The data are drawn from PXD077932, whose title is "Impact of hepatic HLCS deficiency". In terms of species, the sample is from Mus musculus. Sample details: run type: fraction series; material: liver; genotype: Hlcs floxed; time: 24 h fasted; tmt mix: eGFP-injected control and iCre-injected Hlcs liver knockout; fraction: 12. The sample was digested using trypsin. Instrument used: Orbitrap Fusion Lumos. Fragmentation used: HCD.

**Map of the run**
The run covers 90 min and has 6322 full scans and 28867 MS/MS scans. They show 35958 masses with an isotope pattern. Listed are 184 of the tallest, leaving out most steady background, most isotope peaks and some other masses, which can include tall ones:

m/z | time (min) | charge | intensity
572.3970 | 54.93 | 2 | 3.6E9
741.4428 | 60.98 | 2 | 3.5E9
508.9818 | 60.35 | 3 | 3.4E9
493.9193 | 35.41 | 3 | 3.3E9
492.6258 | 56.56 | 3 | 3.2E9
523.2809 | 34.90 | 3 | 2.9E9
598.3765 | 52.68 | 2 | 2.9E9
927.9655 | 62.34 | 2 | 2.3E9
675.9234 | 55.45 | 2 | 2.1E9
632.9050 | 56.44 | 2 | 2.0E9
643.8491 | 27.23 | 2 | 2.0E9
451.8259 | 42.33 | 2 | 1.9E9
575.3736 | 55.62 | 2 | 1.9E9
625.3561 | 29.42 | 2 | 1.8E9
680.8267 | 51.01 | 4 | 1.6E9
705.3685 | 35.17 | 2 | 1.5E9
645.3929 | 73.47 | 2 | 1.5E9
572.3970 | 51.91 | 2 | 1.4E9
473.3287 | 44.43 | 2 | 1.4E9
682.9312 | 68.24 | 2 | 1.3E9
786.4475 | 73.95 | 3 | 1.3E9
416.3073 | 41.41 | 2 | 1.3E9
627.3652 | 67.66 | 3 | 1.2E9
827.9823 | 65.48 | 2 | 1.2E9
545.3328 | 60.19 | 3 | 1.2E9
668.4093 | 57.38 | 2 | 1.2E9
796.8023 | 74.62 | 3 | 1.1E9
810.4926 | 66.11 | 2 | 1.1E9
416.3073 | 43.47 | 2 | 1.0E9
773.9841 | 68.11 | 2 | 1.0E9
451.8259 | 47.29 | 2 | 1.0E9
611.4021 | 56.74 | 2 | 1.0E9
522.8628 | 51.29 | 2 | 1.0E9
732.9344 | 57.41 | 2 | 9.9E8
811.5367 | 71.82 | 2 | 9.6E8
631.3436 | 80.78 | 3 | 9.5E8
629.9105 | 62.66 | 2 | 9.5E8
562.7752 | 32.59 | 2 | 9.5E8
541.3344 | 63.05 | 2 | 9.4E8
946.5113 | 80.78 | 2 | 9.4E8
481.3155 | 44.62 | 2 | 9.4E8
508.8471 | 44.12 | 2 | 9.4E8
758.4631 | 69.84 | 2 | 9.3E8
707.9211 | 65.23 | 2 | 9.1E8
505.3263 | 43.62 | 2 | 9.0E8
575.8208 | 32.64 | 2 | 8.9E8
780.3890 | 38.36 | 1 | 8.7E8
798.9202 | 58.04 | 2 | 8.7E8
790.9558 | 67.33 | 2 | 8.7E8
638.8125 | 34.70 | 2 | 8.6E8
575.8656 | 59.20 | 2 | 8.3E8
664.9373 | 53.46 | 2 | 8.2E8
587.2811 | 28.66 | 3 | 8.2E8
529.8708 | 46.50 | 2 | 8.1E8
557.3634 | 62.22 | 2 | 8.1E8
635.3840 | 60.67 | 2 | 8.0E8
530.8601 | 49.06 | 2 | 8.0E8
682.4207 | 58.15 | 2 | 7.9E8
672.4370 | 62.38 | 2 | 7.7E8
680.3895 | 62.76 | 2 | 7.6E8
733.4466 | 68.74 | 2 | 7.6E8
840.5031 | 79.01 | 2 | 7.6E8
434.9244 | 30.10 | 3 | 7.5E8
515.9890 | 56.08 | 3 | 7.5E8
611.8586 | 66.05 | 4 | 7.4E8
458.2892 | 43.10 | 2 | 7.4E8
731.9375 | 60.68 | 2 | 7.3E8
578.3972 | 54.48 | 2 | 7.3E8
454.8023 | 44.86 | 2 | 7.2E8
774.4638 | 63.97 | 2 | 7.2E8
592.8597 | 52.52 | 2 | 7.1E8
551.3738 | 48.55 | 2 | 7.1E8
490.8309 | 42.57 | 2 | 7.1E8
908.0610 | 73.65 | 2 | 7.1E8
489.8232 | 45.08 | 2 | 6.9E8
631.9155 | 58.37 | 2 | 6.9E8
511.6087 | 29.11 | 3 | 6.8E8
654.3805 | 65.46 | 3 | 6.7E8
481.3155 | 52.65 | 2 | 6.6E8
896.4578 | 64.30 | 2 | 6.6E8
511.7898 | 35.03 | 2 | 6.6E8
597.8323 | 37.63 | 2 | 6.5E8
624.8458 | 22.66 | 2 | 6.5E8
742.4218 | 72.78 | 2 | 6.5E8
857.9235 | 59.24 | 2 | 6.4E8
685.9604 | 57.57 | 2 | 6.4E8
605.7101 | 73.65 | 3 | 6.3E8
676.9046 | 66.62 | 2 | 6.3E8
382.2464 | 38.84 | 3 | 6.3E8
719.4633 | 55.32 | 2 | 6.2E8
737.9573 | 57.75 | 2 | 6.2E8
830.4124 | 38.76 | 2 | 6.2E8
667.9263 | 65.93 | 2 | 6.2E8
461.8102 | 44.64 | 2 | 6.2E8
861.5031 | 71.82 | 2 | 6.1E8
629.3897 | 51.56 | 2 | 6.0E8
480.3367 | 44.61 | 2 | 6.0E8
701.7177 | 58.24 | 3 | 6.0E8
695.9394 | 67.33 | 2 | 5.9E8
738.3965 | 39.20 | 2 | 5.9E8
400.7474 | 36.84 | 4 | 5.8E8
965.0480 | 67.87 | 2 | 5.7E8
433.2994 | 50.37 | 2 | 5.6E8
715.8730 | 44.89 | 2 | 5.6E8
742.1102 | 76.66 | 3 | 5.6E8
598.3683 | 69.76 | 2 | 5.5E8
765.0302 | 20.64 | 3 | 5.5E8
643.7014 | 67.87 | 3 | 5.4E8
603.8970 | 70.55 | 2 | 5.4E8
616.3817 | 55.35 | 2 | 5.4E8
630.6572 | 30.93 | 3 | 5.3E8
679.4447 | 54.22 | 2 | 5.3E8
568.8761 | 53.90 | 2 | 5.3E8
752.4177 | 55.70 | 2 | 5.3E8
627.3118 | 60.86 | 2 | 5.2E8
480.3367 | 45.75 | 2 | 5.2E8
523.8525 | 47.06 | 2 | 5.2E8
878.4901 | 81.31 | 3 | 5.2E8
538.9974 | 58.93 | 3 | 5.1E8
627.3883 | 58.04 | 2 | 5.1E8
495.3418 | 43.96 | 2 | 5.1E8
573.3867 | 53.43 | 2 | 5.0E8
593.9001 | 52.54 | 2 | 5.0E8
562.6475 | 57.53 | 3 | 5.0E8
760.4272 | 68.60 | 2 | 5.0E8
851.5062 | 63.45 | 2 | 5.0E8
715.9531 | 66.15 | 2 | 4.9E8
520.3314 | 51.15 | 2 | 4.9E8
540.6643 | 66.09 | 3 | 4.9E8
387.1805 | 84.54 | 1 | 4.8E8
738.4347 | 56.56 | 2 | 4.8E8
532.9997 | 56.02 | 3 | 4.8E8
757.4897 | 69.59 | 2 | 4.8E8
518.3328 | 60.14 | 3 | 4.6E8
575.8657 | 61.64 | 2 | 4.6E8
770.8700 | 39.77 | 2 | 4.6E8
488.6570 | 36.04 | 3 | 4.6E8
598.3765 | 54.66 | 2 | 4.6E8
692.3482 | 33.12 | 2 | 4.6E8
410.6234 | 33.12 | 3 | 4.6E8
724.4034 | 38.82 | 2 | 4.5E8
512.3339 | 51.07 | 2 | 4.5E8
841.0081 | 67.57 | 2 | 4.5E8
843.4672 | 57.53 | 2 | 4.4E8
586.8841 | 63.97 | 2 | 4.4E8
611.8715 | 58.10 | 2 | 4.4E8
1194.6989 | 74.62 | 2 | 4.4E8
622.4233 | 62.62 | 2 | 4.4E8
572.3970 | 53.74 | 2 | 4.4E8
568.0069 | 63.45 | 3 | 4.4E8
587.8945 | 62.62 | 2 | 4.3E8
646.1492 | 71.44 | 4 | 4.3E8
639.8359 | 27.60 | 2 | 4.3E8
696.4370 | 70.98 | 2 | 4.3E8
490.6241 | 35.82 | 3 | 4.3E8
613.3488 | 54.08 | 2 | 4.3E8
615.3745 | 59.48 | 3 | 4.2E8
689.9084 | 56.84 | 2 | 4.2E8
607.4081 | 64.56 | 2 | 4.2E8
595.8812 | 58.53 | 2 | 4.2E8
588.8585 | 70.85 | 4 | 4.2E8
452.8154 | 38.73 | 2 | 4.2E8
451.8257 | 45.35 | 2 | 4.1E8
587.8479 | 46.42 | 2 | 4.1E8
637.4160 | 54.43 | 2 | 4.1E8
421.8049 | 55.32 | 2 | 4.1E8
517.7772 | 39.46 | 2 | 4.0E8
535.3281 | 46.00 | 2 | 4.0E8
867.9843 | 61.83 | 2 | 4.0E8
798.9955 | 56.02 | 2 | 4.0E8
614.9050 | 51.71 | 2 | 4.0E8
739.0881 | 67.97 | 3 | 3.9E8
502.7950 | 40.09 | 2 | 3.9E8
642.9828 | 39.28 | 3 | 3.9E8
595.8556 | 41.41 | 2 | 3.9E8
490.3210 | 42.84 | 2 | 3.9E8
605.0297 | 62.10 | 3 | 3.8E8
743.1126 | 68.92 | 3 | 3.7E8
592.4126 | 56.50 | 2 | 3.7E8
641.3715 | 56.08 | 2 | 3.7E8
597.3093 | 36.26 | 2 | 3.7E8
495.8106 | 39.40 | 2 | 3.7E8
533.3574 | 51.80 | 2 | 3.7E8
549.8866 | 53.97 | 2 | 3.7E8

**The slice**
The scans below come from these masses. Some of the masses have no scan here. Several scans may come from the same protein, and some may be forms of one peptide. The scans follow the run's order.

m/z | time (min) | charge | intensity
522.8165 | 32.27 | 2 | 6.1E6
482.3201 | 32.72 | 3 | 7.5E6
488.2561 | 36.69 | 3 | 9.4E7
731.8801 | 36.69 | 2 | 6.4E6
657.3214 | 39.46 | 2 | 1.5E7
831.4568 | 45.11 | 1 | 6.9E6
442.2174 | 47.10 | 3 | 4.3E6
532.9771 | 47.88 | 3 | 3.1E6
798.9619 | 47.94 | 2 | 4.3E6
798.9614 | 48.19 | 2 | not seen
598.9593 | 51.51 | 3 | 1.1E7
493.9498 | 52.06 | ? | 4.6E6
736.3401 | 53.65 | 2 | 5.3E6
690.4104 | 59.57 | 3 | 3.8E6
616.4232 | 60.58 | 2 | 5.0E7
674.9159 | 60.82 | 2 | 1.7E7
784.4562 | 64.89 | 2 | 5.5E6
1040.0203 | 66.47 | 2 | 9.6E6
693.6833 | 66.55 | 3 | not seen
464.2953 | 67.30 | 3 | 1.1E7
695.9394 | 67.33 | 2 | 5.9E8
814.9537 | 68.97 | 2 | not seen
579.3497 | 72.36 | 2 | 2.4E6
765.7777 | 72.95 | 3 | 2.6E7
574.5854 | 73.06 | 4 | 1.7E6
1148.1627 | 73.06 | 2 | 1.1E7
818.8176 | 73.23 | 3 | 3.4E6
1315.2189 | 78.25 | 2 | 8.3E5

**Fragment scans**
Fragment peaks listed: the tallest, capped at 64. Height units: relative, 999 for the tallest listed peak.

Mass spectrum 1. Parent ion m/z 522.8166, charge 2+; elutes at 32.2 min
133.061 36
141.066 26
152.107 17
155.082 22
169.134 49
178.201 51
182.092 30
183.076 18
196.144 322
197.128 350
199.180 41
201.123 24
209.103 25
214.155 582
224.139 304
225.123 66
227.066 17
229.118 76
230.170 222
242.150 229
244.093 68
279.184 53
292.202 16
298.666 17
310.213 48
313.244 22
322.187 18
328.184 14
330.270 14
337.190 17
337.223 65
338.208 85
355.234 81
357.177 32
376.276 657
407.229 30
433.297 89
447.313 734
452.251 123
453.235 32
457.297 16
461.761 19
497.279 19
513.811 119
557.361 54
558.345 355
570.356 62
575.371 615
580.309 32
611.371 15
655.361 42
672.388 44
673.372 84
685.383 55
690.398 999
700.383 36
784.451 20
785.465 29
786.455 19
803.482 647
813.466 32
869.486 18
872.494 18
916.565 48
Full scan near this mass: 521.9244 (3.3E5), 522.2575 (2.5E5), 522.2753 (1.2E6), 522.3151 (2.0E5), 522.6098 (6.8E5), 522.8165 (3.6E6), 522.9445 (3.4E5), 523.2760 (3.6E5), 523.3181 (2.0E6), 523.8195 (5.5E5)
Peaks accounted for: y1 376.276, y2 447.313, y3 575.371, y4 690.398, y5 803.482, y6 916.565, b2 242.150, b3 355.234, y3-H2O 557.361, y3-NH3 558.345, y4-H2O 672.388, y4-NH3 673.372, y4-NH3^2 337.190, y5-H2O 785.465, y5-NH3 786.455, b2-H2O 224.139, b2-NH3 225.123, b3-H2O 337.223, b3-NH3 338.208, b4-H2O 452.251, b4-NH3 453.235, b5-H2O 580.309, a2 214.155, precursor-H2O^2 513.811, int. ID-CO 201.123, int. ID 229.118, int. DQ 244.093, int. IDQ 357.177, tag ion 230.170
First choice: QLIDQAK(tmt) (99%)
Protein: Copper homeostasis protein cutC homolog (Cutc, Q9D8X1)

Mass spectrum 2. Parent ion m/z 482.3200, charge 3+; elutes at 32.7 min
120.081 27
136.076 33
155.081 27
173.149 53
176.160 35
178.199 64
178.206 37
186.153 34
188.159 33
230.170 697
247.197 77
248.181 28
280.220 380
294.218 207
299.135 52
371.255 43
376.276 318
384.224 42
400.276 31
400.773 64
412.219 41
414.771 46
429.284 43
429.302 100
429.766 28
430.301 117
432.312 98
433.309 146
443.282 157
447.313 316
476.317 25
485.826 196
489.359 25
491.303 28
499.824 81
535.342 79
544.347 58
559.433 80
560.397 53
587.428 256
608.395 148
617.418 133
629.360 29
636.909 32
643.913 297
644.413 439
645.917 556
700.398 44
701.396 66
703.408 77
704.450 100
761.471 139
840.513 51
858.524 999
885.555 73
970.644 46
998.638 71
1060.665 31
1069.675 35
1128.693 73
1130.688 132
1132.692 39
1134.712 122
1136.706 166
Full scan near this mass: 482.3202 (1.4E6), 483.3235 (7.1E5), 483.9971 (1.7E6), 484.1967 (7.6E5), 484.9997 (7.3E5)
Peaks accounted for: y1 376.276, y2 447.313, y3 560.397, y4 617.418, y5 704.450, y6 761.471, y7 858.524, y7^2 429.766, b1 587.428, b1^2 294.218, b3^2 371.255, b4^2 414.771, b5 885.555, b5^2 443.282, b6 998.638, b6^2 499.824, b7 1069.675, b7^2 535.342, y2-H2O 429.302, y7-H2O 840.513, a1 559.433, a6 970.644, precursor-H2O^3 476.317, int. PG 155.081, int. PGSG 299.135, int. PGSGI 412.219, tag ion 230.170
First choice: (tmt)-K(tmt)PGSGIAK(tmt) (99%)
Protein: Cytosolic iron-sulfur assembly component 3 (Ciao3, Q7TMW6)

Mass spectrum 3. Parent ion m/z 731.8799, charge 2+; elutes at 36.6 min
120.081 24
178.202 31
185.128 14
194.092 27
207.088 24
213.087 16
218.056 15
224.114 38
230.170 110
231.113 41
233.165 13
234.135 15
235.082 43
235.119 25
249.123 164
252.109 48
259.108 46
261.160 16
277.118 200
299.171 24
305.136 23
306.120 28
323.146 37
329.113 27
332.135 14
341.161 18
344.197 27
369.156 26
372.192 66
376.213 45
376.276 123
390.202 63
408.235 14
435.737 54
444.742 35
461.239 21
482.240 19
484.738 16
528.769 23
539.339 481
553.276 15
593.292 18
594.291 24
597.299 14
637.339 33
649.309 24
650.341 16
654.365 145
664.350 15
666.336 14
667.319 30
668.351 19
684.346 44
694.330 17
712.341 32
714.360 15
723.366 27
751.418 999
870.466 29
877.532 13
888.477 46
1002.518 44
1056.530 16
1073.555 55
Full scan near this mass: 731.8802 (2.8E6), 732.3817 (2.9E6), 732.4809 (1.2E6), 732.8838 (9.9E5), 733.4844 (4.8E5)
Peaks accounted for: y1 376.276, y2 539.339, y3 654.365, y4 751.418, y5 888.477, y5^2 444.742, y6 1002.518, y7 1073.555, b2 277.118, b3 390.202, b4 461.239, b6 712.341, y3-NH3 637.339, y5-H2O 870.466, y5-H2O^2 435.737, y7-NH3 1056.530, y7-NH3^2 528.769, b2-H2O 259.108, b3-H2O 372.192, b6-H2O 694.330, a2 249.123, a6 684.346, precursor-NH3^2 723.366, int. IA 185.128, int. PD 213.087, int. NH-CO 224.114, int. FI-CO 233.165, int. HP 235.119, int. NH 252.109, int. FI 261.160, int. IAN 299.171, int. ANH 323.146, F immonium 120.081, tag ion 230.170
First choice: EFIANHPDYK(tmt) (99%)
Protein: Glutamate--cysteine ligase catalytic subunit (Gclc, P97494)

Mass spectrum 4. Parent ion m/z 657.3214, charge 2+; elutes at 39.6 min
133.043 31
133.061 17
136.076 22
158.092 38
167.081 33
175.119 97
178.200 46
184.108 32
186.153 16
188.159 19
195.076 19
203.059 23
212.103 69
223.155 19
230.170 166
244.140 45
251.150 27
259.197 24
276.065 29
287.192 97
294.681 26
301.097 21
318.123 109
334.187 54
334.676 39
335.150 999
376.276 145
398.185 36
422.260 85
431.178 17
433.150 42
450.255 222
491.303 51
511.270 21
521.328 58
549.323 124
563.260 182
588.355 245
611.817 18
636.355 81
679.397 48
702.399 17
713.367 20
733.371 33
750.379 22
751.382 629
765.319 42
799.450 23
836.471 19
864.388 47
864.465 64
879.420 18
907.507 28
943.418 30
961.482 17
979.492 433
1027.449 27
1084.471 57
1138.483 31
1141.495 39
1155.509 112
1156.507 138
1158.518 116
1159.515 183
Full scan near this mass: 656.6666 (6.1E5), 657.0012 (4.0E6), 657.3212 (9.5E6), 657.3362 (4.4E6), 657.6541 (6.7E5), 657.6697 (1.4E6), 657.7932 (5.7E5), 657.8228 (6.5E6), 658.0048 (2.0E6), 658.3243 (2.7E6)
Peaks accounted for: y1 175.119, y2 335.150, y4 563.260, y6 765.319, y7 864.388, y8 1027.449, b1 287.192, b2 450.255, b3 549.323, b4 636.355, b5 751.382, b6 864.465, b7 979.492, y1-NH3 158.092, y2-NH3 318.123, y3-NH3 433.150, b5-H2O 733.371, b7-H2O 961.482, a1 259.197, a2 422.260, a3 521.328, a6 836.471, int. DC(cam) 276.065, int. SDID 431.178, C(cam) immonium 133.043, Y immonium 136.076, tag ion 230.170
First choice: (tmt)-GYVSDIDC(cam)R (99%)
Protein: Glutamate--cysteine ligase catalytic subunit (Gclc, P97494)

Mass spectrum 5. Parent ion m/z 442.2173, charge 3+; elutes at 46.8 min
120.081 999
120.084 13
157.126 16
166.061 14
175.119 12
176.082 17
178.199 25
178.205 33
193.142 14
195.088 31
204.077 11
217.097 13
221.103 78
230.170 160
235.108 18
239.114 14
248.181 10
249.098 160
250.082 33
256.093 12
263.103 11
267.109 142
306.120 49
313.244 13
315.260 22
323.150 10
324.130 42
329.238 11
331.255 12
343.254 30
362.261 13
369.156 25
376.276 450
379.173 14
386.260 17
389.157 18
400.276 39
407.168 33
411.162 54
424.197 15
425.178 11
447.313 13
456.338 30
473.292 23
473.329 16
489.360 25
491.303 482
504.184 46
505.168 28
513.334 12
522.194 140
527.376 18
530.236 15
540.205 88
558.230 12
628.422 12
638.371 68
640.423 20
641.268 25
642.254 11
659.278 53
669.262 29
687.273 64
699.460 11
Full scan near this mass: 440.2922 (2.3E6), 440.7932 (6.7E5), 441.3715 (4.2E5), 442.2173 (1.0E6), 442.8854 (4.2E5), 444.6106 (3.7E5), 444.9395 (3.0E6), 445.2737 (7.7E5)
Peaks accounted for: y1 376.276, y2 491.303, y3 638.371, b2 267.109, b3 324.130, b4 425.178, b5 540.205, b6 687.273, y2-H2O 473.292, b2-H2O 249.098, b3-H2O 306.120, b4-H2O 407.168, b5-H2O 522.194, b6-H2O 669.262, a2 239.114, a6 659.278, int. HG 195.088, int. DF-CO 235.108, int. DF 263.103, int. HGTD 411.162, F immonium 120.081, tag ion 230.170
First choice: EHGTDFFDK(tmt) (99%)
Protein: BRISC complex subunit Abraxas 2 (Abraxas2, Q3TCJ1)

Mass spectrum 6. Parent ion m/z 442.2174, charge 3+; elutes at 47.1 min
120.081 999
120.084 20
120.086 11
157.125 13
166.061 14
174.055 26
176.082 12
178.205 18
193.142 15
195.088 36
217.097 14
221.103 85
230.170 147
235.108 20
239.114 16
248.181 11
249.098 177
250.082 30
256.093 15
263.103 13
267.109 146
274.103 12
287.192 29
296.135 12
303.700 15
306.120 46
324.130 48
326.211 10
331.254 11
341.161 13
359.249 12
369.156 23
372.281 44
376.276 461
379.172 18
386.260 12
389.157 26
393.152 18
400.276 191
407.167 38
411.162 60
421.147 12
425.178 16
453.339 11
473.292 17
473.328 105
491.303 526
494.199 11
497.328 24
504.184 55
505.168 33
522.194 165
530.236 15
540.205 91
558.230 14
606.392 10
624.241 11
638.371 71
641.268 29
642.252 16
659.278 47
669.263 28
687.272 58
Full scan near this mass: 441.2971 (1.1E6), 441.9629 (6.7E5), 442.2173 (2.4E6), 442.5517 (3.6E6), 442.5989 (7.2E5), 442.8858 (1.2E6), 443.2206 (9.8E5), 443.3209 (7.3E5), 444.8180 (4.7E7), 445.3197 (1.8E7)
Same precursor as scan 5 and at about the same time. Recurring here: scan 5's b2, b3, b4, b5, b6, y1, y2 and y3.
Peaks accounted for: y1 376.276, y2 491.303, y3 638.371, b2 267.109, b3 324.130, b4 425.178, b5 540.205, b6 687.272, y1-NH3 359.249, y2-H2O 473.292, b2-H2O 249.098, b3-H2O 306.120, b4-H2O 407.167, b5-H2O 522.194, b6-H2O 669.263, a2 239.114, a3 296.135, a6 659.278, int. HG 195.088, int. DF-CO 235.108, int. GTD-H2O 256.093, int. DF 263.103, int. GTD 274.103, int. HGTD 411.162, F immonium 120.081, tag ion 230.170
First choice: EHGTDFFDK(tmt) (99%)
Protein: BRISC complex subunit Abraxas 2 (Abraxas2, Q3TCJ1)

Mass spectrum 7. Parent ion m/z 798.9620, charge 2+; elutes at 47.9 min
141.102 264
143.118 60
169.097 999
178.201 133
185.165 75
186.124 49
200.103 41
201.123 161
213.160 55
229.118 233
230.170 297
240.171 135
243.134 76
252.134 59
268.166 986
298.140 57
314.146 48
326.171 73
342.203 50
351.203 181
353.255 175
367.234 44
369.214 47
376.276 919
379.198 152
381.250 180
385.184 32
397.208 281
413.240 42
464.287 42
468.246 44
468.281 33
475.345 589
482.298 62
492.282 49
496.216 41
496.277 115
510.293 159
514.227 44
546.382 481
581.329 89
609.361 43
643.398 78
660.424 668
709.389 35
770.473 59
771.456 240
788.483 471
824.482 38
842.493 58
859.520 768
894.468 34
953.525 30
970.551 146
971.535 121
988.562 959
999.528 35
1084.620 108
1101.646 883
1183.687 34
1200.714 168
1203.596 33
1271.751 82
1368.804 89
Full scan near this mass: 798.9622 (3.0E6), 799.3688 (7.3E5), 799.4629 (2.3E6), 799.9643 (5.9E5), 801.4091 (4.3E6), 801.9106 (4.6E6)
Peaks accounted for: y1 376.276, y2 475.345, y3 546.382, y4 660.424, y5 788.483, y6 859.520, y7 988.562, y8 1101.646, y9 1200.714, y10 1271.751, y11 1368.804, b2 229.118, b3 326.171, b4 397.208, b5 496.277, b6 609.361, y4-NH3 643.398, y5-NH3 771.456, y6-NH3 842.493, y7-H2O 970.551, y7-NH3 971.535, y8-NH3 1084.620, y9-NH3 1183.687, b4-H2O 379.198, a2 201.123, a4 369.214, a5 468.281, int. PA-CO 141.102, int. PA 169.097, int. VI-CO 185.165, int. AQ 200.103, int. VI 213.160, int. IE 243.134, int. PAV 268.166, int. EPA 298.140, int. AQN 314.146, int. VIE 342.203, int. PAVI 381.250, int. AQNA 385.184, int. AVIE 413.240, int. PAVIE 510.293, int. PAVIEA 581.329, tag ion 230.170
First choice: VEPAVIEAQNAVK(tmt) (99%)
Protein: Cytoplasmic dynein 1 heavy chain 1 (Dync1h1, Q9JHU4)

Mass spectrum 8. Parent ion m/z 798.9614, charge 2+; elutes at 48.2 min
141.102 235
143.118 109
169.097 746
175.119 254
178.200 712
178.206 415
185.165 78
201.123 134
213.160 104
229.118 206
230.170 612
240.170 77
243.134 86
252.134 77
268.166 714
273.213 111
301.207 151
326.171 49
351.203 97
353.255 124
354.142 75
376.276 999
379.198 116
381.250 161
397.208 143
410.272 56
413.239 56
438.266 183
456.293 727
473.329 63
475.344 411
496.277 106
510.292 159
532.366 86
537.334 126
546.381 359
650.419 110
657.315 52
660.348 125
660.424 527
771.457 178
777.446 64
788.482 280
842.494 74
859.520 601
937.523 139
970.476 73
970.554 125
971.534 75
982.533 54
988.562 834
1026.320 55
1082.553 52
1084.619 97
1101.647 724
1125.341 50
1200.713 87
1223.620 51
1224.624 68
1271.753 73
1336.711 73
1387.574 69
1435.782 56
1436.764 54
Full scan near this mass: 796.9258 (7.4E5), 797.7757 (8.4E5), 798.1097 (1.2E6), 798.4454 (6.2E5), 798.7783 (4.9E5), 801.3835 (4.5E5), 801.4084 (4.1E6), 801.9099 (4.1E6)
Same precursor as scan 7 and at about the same time. Shared peaks include scan 7's y3, y4, y5, y6, y7, y8, y9 and y10.
Peaks accounted for: y1 376.276, y2 475.344, y3 546.381, y4 660.424, y5 788.482, y6 859.520, y7 988.562, y8 1101.647, y9 1200.713, y10 1271.753, b2 229.118, b3 326.171, b4 397.208, b5 496.277, y5-NH3 771.457, y6-NH3 842.494, y7-H2O 970.554, y7-NH3 971.534, y8-NH3 1084.619, b4-H2O 379.198, a2 201.123, int. PA-CO 141.102, int. PA 169.097, int. VI-CO 185.165, int. VI 213.160, int. IE 243.134, int. PAV 268.166, int. PAVI 381.250, int. AVIE 413.239, int. PAVIE 510.292, tag ion 230.170
First choice: VEPAVIEAQNAVK(tmt) (99%)
Protein: Cytoplasmic dynein 1 heavy chain 1 (Dync1h1, Q9JHU4)

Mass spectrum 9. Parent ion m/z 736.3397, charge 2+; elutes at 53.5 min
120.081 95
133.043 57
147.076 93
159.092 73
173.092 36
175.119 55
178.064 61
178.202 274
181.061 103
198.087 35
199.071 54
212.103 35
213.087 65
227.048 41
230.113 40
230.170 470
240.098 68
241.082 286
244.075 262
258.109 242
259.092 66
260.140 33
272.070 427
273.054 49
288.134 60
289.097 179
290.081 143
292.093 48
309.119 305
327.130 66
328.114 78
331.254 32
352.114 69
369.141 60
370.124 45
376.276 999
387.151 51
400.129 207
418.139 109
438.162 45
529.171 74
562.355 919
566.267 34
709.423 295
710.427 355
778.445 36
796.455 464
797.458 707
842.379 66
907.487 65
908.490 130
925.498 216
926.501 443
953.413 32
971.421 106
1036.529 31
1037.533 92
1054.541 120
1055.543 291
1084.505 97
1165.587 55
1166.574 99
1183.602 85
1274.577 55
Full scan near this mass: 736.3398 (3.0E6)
Peaks accounted for: y1 376.276, y2 562.355, y3 709.423, y4 796.455, y5 925.498, y6 1054.541, b2 290.081, b3 418.139, y4-H2O 778.445, y5-H2O 907.487, y6-H2O 1036.529, b2-H2O 272.070, b3-H2O 400.129, b4-H2O 529.171, int. QE-CO 230.113, int. QE-H2O 240.098, int. EE-H2O 241.082, int. QE 258.109, int. EE 259.092, int. C(cam)Q 289.097, int. QEE-H2O 369.141, int. QEE 387.151, F immonium 120.081, C(cam) immonium 133.043, W immonium 159.092, tag ion 230.170
First choice: EC(cam)QEESFWK(tmt) (99%)
Protein: OCIA domain-containing protein 2 (Ociad2, Q9D8W7)

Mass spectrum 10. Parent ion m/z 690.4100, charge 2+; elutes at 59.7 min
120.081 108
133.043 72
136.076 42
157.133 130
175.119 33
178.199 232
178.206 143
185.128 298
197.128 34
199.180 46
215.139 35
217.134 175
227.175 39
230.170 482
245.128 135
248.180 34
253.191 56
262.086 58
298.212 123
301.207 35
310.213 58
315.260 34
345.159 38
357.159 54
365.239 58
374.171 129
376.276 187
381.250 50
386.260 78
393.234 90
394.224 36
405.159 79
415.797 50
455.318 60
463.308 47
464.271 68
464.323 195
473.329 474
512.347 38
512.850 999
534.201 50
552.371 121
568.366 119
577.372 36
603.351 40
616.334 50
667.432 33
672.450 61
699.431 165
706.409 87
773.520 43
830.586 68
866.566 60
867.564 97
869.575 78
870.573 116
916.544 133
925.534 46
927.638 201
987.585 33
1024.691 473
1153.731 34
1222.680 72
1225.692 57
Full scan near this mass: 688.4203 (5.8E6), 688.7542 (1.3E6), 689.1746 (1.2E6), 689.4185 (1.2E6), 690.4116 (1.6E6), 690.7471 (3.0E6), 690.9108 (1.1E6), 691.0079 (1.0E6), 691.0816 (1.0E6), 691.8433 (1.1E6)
Peaks accounted for: y1 376.276, y2 463.308, y4 706.409, y6 916.544, y7 987.585, b1 393.234, b2 464.271, a1 365.239, Y immonium 136.076, tag ion 230.170
First choice: (tmt)-YAPLGWSK(tmt) (65%)
Protein: Cytoplasmic dynein 1 heavy chain 1 (Dync1h1, Q9JHU4), if the peptide is right

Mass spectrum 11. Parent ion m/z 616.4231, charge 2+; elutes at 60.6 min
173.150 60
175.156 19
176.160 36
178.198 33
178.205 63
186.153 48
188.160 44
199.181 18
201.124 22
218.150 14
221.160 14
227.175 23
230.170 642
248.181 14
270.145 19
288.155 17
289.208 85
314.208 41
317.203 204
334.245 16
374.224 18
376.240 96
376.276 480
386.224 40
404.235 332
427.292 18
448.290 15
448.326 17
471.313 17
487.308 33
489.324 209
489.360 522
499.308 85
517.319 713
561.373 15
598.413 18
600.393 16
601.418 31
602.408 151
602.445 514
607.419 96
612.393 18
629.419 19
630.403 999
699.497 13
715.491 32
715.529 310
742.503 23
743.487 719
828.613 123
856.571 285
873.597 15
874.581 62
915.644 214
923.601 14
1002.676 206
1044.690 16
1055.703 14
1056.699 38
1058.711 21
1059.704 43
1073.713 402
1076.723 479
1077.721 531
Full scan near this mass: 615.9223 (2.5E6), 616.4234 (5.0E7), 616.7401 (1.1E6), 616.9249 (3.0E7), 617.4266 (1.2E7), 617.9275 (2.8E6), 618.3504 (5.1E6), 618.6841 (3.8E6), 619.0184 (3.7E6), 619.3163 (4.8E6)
Peaks accounted for: y1 376.276, y2 489.360, y3 602.445, y4 715.529, y5 828.613, y6 915.644, b1 317.203, b2 404.235, b3 517.319, b4 630.403, b5 743.487, b6 856.571, b2-H2O 386.224, b3-H2O 499.308, b4-H2O 612.393, a1 289.208, a2 376.240, a3 489.324, a4 602.408, a5 715.491, precursor-H2O^2 607.419, int. LI-CO 199.181, int. SL 201.124, int. LI 227.175, int. SLI 314.208, int. SLII 427.292, tag ion 230.170
First choice: (tmt)-SSLIILK(tmt) (99%)
Protein: Proteasome subunit alpha type-5 (Psma5, Q9Z2U1)

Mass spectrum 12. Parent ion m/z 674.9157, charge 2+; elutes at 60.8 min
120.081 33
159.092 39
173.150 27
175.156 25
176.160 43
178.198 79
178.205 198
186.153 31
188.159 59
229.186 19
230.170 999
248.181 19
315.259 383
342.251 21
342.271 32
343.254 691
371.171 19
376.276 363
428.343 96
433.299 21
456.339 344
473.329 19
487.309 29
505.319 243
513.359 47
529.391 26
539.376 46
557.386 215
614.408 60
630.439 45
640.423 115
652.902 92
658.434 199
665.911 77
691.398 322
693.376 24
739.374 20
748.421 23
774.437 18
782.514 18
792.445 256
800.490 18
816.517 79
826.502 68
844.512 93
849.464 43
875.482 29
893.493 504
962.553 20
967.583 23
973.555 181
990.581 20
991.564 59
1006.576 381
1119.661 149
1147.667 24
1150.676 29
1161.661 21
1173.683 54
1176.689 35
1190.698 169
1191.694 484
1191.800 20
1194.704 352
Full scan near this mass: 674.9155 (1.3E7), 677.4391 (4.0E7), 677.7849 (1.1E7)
Peaks accounted for: y1 376.276, y2 505.319, y3 691.398, y4 792.445, y5 893.493, y6 1006.576, b1 343.254, b2 456.339, b3 557.386, b4 658.434, b5 844.512, b6 973.555, y2-H2O 487.309, y4-H2O 774.437, y5-H2O 875.482, b3-H2O 539.376, b4-H2O 640.423, b5-H2O 826.502, a1 315.259, a2 428.343, a3 529.391, a4 630.439, a5 816.517, precursor-H2O^2 665.911, W immonium 159.092, tag ion 230.170
First choice: (tmt)-LITTWEK(tmt) (99%)
Protein: Transmembrane protein 19 (Tmem19, Q91W52)

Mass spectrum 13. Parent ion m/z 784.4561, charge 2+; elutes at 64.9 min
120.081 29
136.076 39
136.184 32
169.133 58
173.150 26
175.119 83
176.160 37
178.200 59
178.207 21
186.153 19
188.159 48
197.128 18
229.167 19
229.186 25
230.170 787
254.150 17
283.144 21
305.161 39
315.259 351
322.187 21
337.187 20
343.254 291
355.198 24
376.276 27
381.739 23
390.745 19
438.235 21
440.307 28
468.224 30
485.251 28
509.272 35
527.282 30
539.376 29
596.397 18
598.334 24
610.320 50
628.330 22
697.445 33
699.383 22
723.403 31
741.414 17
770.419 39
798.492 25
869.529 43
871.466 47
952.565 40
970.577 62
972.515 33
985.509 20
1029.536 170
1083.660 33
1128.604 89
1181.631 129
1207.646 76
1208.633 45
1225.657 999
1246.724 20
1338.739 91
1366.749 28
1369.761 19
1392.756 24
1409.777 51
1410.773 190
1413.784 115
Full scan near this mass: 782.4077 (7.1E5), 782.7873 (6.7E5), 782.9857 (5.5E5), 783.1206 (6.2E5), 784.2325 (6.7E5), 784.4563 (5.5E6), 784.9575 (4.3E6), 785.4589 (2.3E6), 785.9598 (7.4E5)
Peaks accounted for: y1 175.119, y2 322.187, y3 485.251, y4 598.334, y5 699.383, y6 770.419, y7 871.466, y8 972.515, y9 1029.536, y10 1128.604, y11 1225.657, b1 343.254, b2 440.307, b3 539.376, b4 596.397, b5 697.445, b6 798.492, b7 869.529, b8 970.577, b9 1083.660, b10 1246.724, y2-NH3 305.161, y3-NH3 468.224, y11-H2O 1207.646, y11-NH3 1208.633, b8-H2O 952.565, a1 315.259, int. PV-CO 169.133, int. PV 197.128, int. PVG 254.150, int. PVGT 355.198, int. PVGTTA 527.282, F immonium 120.081, Y immonium 136.076, tag ion 230.170
First choice: (tmt)-LPVGTTATLYFR (99%)
Protein: Very-long-chain enoyl-CoA reductase (Tecr, Q9CY27)

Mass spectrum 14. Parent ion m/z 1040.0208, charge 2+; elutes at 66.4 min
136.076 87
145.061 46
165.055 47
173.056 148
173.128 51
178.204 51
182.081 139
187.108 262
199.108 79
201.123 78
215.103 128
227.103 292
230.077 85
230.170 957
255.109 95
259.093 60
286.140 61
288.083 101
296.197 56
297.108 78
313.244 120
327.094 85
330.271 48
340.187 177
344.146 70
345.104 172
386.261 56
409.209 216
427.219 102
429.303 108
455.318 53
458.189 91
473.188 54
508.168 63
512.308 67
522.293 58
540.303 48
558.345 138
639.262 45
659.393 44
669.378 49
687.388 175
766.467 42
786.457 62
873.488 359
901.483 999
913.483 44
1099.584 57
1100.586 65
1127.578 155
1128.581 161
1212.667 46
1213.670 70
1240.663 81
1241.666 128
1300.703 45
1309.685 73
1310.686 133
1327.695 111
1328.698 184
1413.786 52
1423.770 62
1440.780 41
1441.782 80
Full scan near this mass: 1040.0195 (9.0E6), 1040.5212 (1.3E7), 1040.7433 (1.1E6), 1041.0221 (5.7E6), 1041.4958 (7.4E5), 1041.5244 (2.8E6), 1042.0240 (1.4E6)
Peaks accounted for: y1 182.081, y2 297.108, y6 639.262, b2 215.103, b3 344.146, b4 473.188, b6 901.483, b8 1127.578, b9 1240.663, b10 1327.695, b11 1440.780, y5-H2O 508.168, b10-H2O 1309.685, a2 187.108, a6 873.488, a8 1099.584, a9 1212.667, int. GDG 230.077, int. LGD 286.140, int. DGD 288.083, int. PEL 340.187, int. GDGD 345.104, int. PELS 427.219, int. PELSL 540.303, int. EAK(tmt) 558.345, int. EEAK(tmt) 687.388, Y immonium 136.076, tag ion 230.170, a8+i 1100.586, b8+i 1128.581
First choice: DVEEAK(tmt)PELSLLGDGDY (99%)
Protein: Isoamyl acetate-hydrolyzing esterase 1 homolog (Iah1, Q9DB29)

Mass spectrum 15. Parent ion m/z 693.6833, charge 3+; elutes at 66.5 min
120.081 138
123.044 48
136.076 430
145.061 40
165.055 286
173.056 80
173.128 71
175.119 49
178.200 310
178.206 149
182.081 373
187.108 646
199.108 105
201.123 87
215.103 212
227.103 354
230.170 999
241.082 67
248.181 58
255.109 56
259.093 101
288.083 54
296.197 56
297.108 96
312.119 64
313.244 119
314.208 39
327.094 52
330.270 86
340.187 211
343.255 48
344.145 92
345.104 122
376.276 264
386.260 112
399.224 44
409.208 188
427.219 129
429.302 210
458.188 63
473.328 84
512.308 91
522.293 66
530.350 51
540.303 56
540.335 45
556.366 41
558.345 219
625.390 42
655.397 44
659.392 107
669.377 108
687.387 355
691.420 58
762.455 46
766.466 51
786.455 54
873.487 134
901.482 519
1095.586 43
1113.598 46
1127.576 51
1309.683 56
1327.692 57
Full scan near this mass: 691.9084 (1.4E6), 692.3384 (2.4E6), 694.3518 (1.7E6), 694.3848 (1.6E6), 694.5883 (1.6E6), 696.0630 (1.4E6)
The same neutral mass as scan 14, at another charge and at about the same time. Shared peaks include scan 14's b2, b3, b6, b8, b10, y1 and y2.
Peaks accounted for: y1 182.081, y2 297.108, b2 215.103, b3 344.145, b6 901.482, b8 1127.576, b10 1327.692, b10-H2O 1309.683, a2 187.108, a6 873.487, int. DGD 288.083, int. LSL-H2O 296.197, int. LSL 314.208, int. PEL 340.187, int. GDGD 345.104, int. LLGD 399.224, int. PELS 427.219, int. PELSL 540.303, int. EAK(tmt)-H2O 540.335, int. EAK(tmt) 558.345, int. EAK(tmt)P 655.397, int. EEAK(tmt) 687.387, Y immonium 136.076, tag ion 230.170
First choice: DVEEAK(tmt)PELSLLGDGDY (90%)
Protein: Isoamyl acetate-hydrolyzing esterase 1 homolog (Iah1, Q9DB29)

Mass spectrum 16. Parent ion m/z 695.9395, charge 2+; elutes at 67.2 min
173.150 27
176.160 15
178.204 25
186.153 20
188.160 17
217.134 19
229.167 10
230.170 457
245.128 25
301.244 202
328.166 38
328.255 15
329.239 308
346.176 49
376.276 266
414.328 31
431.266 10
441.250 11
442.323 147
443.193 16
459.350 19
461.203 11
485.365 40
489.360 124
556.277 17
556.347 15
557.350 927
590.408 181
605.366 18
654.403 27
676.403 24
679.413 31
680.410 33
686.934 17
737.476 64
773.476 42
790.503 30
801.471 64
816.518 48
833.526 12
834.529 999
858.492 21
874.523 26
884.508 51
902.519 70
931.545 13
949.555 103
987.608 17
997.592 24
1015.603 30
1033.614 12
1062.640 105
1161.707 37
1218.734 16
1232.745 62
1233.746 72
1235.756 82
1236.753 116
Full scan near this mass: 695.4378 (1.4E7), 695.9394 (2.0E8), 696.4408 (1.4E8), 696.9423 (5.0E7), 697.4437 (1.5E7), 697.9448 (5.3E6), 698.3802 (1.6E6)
Peaks accounted for: y1 376.276, y2 489.360, y3 590.408, y4 737.476, y5 834.529, y6 949.555, y7 1062.640, b1 329.239, b2 442.323, b3 557.350, b4 654.403, b5 801.471, b6 902.519, b7 1015.603, y5-H2O 816.518, y6-H2O 931.545, b6-H2O 884.508, b7-H2O 997.592, a1 301.244, a2 414.328, a5 773.476, a6 874.523, a7 987.608, precursor-H2O^2 686.934, int. PF-CO 217.134, int. PF 245.128, int. PFT-H2O 328.166, int. PFT 346.176, int. DPFT 461.203, tag ion 230.170
First choice: (tmt)-VLDPFTIK(tmt) (90%)

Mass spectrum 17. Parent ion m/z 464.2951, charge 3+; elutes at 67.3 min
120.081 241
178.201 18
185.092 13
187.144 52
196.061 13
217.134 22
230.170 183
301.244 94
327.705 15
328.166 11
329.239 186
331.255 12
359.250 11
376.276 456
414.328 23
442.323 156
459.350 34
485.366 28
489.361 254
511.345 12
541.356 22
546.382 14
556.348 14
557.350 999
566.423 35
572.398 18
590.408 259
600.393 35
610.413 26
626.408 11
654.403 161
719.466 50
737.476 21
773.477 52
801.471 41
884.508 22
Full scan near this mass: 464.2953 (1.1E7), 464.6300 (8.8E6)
The same neutral mass as scan 16, at another charge and at about the same time. The peaks in common include scan 16's b2, b3, b4, b5, y1, y2, y3 and y4.
Peaks accounted for: y1 376.276, y2 489.361, y3 590.408, y4 737.476, b1 329.239, b2 442.323, b3 557.350, b4 654.403, b5 801.471, y1-NH3 359.250, y3-H2O 572.398, y4-H2O 719.466, b6-H2O 884.508, a1 301.244, a2 414.328, a4 626.408, a5 773.477, F immonium 120.081, tag ion 230.170
First choice: (tmt)-VLDPFTIK(tmt) (90%)

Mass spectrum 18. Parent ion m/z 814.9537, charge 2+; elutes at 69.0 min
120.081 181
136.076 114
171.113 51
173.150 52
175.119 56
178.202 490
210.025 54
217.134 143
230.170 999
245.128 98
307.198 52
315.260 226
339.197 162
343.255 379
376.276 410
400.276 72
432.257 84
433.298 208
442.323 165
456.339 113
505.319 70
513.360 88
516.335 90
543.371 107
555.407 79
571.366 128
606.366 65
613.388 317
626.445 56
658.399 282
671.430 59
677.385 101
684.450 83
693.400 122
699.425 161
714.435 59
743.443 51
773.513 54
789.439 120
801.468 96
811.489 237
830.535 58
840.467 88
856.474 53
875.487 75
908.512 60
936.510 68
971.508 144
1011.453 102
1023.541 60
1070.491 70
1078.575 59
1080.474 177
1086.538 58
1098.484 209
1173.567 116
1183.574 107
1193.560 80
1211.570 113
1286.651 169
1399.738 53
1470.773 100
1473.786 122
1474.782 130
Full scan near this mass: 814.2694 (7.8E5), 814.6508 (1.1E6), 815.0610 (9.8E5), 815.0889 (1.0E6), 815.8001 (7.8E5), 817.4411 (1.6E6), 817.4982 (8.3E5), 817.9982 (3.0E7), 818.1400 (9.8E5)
Peaks accounted for: y1 376.276, y2 505.319, y3 606.366, y4 693.400, y5 840.467, y6 971.508, y7 1086.538, y8 1173.567, y9 1286.651, b1 343.255, b2 456.339, b3 543.371, b4 658.399, b5 789.439, b6 936.510, b7 1023.541, a1 315.260, a6 908.512, F immonium 120.081, tag ion 230.170
First choice: (tmt)-ILSDMFSTEK(tmt) (99%)
Protein: Carboxylesterase 1C (Ces1c, P23953)

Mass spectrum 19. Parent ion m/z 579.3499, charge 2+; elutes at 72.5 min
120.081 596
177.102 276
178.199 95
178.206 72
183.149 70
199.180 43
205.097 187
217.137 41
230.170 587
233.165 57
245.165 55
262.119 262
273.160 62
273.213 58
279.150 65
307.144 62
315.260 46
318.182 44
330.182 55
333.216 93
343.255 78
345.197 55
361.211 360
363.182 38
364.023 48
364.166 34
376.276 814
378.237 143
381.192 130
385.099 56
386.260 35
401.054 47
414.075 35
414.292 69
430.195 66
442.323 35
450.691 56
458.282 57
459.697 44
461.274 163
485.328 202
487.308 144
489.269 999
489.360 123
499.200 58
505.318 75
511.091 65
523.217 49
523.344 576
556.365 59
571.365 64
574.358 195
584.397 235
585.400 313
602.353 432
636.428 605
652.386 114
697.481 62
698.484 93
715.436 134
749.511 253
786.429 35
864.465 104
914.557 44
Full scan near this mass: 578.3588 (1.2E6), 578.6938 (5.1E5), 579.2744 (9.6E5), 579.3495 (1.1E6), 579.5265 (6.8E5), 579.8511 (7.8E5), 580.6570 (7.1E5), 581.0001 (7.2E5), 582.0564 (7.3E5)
Peaks accounted for: y1 376.276, y2 523.344, y3 636.428, y4 749.511, b2 205.097, b3 262.119, a2 177.102, int. GFI 318.182, F immonium 120.081, tag ion 230.170
First choice: GFGFILFK(tmt) (99%)
Protein: Heterogeneous nuclear ribonucleoprotein A/B (Hnrnpab, Q99020)

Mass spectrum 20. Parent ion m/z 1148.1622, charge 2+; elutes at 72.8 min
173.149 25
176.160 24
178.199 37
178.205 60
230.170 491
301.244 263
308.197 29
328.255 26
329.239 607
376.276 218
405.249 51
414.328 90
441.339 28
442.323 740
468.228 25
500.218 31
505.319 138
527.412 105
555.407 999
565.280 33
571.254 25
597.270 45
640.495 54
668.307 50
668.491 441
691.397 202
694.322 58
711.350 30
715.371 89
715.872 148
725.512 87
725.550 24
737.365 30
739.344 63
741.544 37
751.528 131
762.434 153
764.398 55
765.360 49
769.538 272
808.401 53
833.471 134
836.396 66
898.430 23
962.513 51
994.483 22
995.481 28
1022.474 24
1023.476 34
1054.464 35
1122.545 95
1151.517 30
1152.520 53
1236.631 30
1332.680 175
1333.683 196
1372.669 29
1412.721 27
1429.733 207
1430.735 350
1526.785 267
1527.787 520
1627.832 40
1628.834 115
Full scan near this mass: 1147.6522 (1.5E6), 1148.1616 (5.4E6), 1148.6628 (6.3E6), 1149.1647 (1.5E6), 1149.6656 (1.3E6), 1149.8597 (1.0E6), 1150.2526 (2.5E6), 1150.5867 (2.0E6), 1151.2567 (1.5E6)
Peaks accounted for: y1 376.276, y2 505.319, y3 691.397, y4 762.434, y5 833.471, y6 962.513, y7 1122.545, y9 1332.680, y10 1429.733, y10^2 715.371, y11 1526.785, y12 1627.832, b1 329.239, b2 442.323, b3 555.407, b4 668.491, b5 769.538, b5-H2O 751.528, a1 301.244, a2 414.328, a3 527.412, a4 640.495, a5 741.544, int. PPL 308.197, int. PPPL 405.249, int. PPLC(cam) 468.228, int. PLC(cam)E 500.218, int. PPPLC(cam) 565.280, int. PLC(cam)EA 571.254, int. PPLC(cam)E 597.270, int. PPLC(cam)EA 668.307, int. PPPLC(cam)E 694.322, tag ion 230.170, y10^2+i 715.872, y9+i 1333.683, y10+i 1430.735
First choice: (tmt)-VILITPPPLC(cam)EAAWEK(tmt) (99%)
Protein: Isoamyl acetate-hydrolyzing esterase 1 homolog (Iah1, Q9DB29)

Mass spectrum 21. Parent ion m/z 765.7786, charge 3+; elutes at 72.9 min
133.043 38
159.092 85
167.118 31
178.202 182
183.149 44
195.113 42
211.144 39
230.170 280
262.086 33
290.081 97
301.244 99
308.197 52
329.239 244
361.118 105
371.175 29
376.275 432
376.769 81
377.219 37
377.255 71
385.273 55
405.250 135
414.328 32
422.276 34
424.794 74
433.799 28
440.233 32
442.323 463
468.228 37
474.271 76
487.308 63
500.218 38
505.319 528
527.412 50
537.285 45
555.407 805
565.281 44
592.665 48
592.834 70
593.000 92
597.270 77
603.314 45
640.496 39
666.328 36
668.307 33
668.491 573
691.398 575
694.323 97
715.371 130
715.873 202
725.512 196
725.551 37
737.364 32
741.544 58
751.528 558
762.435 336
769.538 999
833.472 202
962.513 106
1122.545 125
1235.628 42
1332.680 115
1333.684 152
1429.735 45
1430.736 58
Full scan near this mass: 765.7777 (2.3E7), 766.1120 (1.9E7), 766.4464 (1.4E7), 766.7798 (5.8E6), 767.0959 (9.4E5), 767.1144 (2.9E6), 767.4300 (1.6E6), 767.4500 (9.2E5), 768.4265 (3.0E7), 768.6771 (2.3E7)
The same neutral mass as scan 20, at another charge and at about the same time. The peaks in common include that scan's y3, y4, y5, y6, y7, y9, y10 and y10^2.
Peaks accounted for: y1 376.275, y2 505.319, y3 691.398, y4 762.435, y5 833.472, y6 962.513, y7 1122.545, y8 1235.628, y9 1332.680, y10 1429.735, y10^2 715.371, b1 329.239, b2 442.323, b3 555.407, b4 668.491, b5 769.538, y2-H2O 487.308, b5-H2O 751.528, a1 301.244, a2 414.328, a3 527.412, a4 640.496, a5 741.544, int. PP-CO 167.118, int. PL-CO 183.149, int. PP 195.113, int. PL 211.144, int. C(cam)E-CO 262.086, int. C(cam)E 290.081, int. PPL 308.197, int. C(cam)EA 361.118, int. PLC(cam) 371.175, int. PPPL 405.250, int. PPLC(cam) 468.228, int. PLC(cam)E 500.218, int. PPPLC(cam) 565.281, int. PPLC(cam)E 597.270, int. PPLC(cam)EA 668.307, int. PPPLC(cam)E 694.323, C(cam) immonium 133.043, W immonium 159.092, tag ion 230.170, y10^2+i 715.873, y9+i 1333.684, y10+i 1430.736
First choice: (tmt)-VILITPPPLC(cam)EAAWEK(tmt) (99%)
Protein: Isoamyl acetate-hydrolyzing esterase 1 homolog (Iah1, Q9DB29)

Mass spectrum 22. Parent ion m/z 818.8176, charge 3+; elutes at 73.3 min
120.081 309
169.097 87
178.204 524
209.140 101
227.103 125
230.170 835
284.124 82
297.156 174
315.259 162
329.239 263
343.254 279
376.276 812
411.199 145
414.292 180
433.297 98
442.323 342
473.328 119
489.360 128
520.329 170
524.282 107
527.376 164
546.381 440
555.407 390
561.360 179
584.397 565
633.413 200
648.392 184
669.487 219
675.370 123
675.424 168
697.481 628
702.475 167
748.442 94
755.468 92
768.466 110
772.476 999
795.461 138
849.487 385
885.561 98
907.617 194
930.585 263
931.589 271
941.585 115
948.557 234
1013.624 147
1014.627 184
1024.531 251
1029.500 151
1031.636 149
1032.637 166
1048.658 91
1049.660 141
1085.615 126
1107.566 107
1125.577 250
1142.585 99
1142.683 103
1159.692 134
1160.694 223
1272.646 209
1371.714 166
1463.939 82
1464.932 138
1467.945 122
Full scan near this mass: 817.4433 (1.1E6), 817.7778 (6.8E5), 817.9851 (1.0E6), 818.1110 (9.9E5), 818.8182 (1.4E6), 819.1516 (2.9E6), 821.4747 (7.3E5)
Peaks accounted for: y1 376.276, y2 489.360, y3 546.381, y4 675.424, y5 772.476, y6 885.561, b1 329.239, b2 442.323, b3 555.407, b4 702.475, b6 930.585, b7 1031.636, b8 1159.692, b7-H2O 1013.624, int. PEG 284.124, int. QPA 297.156, int. PAQN 411.199, int. PAQNL 524.282, F immonium 120.081, tag ion 230.170, b6+i 931.589, b7-H2O+i 1014.627, b7+i 1032.637
First choice: (tmt)-VILFDITQPAQNLPEGIK(tmt) (99%)
Protein: Short-chain dehydrogenase/reductase family 42E member 1 (Sdr42e1, Q9D665)

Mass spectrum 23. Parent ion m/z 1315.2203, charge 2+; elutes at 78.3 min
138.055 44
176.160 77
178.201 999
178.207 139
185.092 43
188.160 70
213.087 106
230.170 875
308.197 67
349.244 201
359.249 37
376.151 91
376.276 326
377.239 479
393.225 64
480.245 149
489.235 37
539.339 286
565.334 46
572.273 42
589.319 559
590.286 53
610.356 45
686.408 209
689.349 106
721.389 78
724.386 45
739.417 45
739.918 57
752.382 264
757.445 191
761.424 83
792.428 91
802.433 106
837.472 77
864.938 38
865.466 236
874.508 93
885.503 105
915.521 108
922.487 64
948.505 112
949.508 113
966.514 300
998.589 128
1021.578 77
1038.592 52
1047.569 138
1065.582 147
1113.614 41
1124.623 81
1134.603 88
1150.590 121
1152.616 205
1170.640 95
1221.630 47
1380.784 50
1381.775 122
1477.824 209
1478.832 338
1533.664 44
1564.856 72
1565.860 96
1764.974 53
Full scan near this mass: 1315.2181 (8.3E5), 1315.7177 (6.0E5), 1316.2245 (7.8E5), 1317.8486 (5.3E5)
Peaks accounted for: y1 376.276, y2 539.339, y3 686.408, y4 757.445, y5 885.503, y6 998.589, y7 1113.614, y8 1170.640, y10 1380.784, y11 1477.824, y11^2 739.417, y12 1564.856, y14 1764.974, b1 377.239, b3 589.319, b4 752.382, b5 865.466, b6 966.514, b7 1065.582, b8 1152.616, y1-NH3 359.249, b6-H2O 948.505, b7-H2O 1047.569, b8-H2O 1134.603, a1 349.244, a4 724.386, a5 837.472, a8 1124.623, int. SP 185.092, int. PD 213.087, int. PPI 308.197, int. PDY 376.151, int. PPIGD 480.245, int. PDYL 489.235, int. PDYLT 590.286, int. PDYLTV 689.349, tag ion 230.170, y11^2+i 739.918, b6-H2O+i 949.508, y11+i 1478.832, y12+i 1565.860
First choice: (tmt)-FPDYLTVSPPIGDLQAFYK(tmt) (99%)
Protein: Arginine--tRNA ligase, cytoplasmic (Rars1, Q9D0I9)

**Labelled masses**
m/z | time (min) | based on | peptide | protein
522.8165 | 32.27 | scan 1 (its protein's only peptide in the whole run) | QLIDQAK(tmt) | Cutc (rests on one peptide)
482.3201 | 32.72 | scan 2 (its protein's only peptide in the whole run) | (tmt)-K(tmt)PGSGIAK(tmt) | Ciao3 (rests on one peptide)
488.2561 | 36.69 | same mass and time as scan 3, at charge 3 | EFIANHPDYK(tmt) | Gclc
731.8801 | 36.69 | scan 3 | EFIANHPDYK(tmt) | Gclc
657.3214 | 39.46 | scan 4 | (tmt)-GYVSDIDC(cam)R | Gclc
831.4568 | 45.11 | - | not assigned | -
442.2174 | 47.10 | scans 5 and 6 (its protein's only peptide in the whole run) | EHGTDFFDK(tmt) | Abraxas2 (rests on one peptide)
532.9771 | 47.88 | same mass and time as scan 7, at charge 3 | VEPAVIEAQNAVK(tmt) | Dync1h1
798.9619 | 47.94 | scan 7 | VEPAVIEAQNAVK(tmt) | Dync1h1
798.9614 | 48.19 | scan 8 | VEPAVIEAQNAVK(tmt) | Dync1h1
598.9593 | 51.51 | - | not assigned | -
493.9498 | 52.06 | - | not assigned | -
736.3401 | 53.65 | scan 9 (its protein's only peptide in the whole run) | EC(cam)QEESFWK(tmt) | Ociad2 (rests on one peptide)
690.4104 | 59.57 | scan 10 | (tmt)-YAPLGWSK(tmt) (uncertain) | Dync1h1, if the peptide is right
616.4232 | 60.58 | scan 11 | (tmt)-SSLIILK(tmt) | Psma5
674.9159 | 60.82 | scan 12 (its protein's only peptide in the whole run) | (tmt)-LITTWEK(tmt) | Tmem19 (rests on one peptide)
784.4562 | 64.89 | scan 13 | (tmt)-LPVGTTATLYFR | Tecr
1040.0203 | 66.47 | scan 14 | DVEEAK(tmt)PELSLLGDGDY | Iah1
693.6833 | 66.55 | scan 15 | DVEEAK(tmt)PELSLLGDGDY | Iah1
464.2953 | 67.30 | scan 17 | (tmt)-VLDPFTIK(tmt) | -
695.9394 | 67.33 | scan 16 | (tmt)-VLDPFTIK(tmt) | -
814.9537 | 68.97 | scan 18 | (tmt)-ILSDMFSTEK(tmt) | Ces1c
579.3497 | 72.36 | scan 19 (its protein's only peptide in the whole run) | GFGFILFK(tmt) | Hnrnpab (rests on one peptide)
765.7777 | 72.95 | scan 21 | (tmt)-VILITPPPLC(cam)EAAWEK(tmt) | Iah1
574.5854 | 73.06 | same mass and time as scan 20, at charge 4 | (tmt)-VILITPPPLC(cam)EAAWEK(tmt) | Iah1
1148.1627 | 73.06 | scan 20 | (tmt)-VILITPPPLC(cam)EAAWEK(tmt) | Iah1
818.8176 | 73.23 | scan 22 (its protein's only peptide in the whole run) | (tmt)-VILFDITQPAQNLPEGIK(tmt) | Sdr42e1 (rests on one peptide)
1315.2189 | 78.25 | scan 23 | (tmt)-FPDYLTVSPPIGDLQAFYK(tmt) | Rars1

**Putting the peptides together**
- Scans 3 and 4: 2 peptides of Glutamate--cysteine ligase catalytic subunit (Gclc, P97494). These scans cover residues 288-296 and 579-588 of its 637 residues.
- Scans 14, 15, 20 and 21: 2 peptides of Isoamyl acetate-hydrolyzing esterase 1 homolog (Iah1, Q9DB29). These scans cover residues 128-143 and 233-249 of its 249 residues.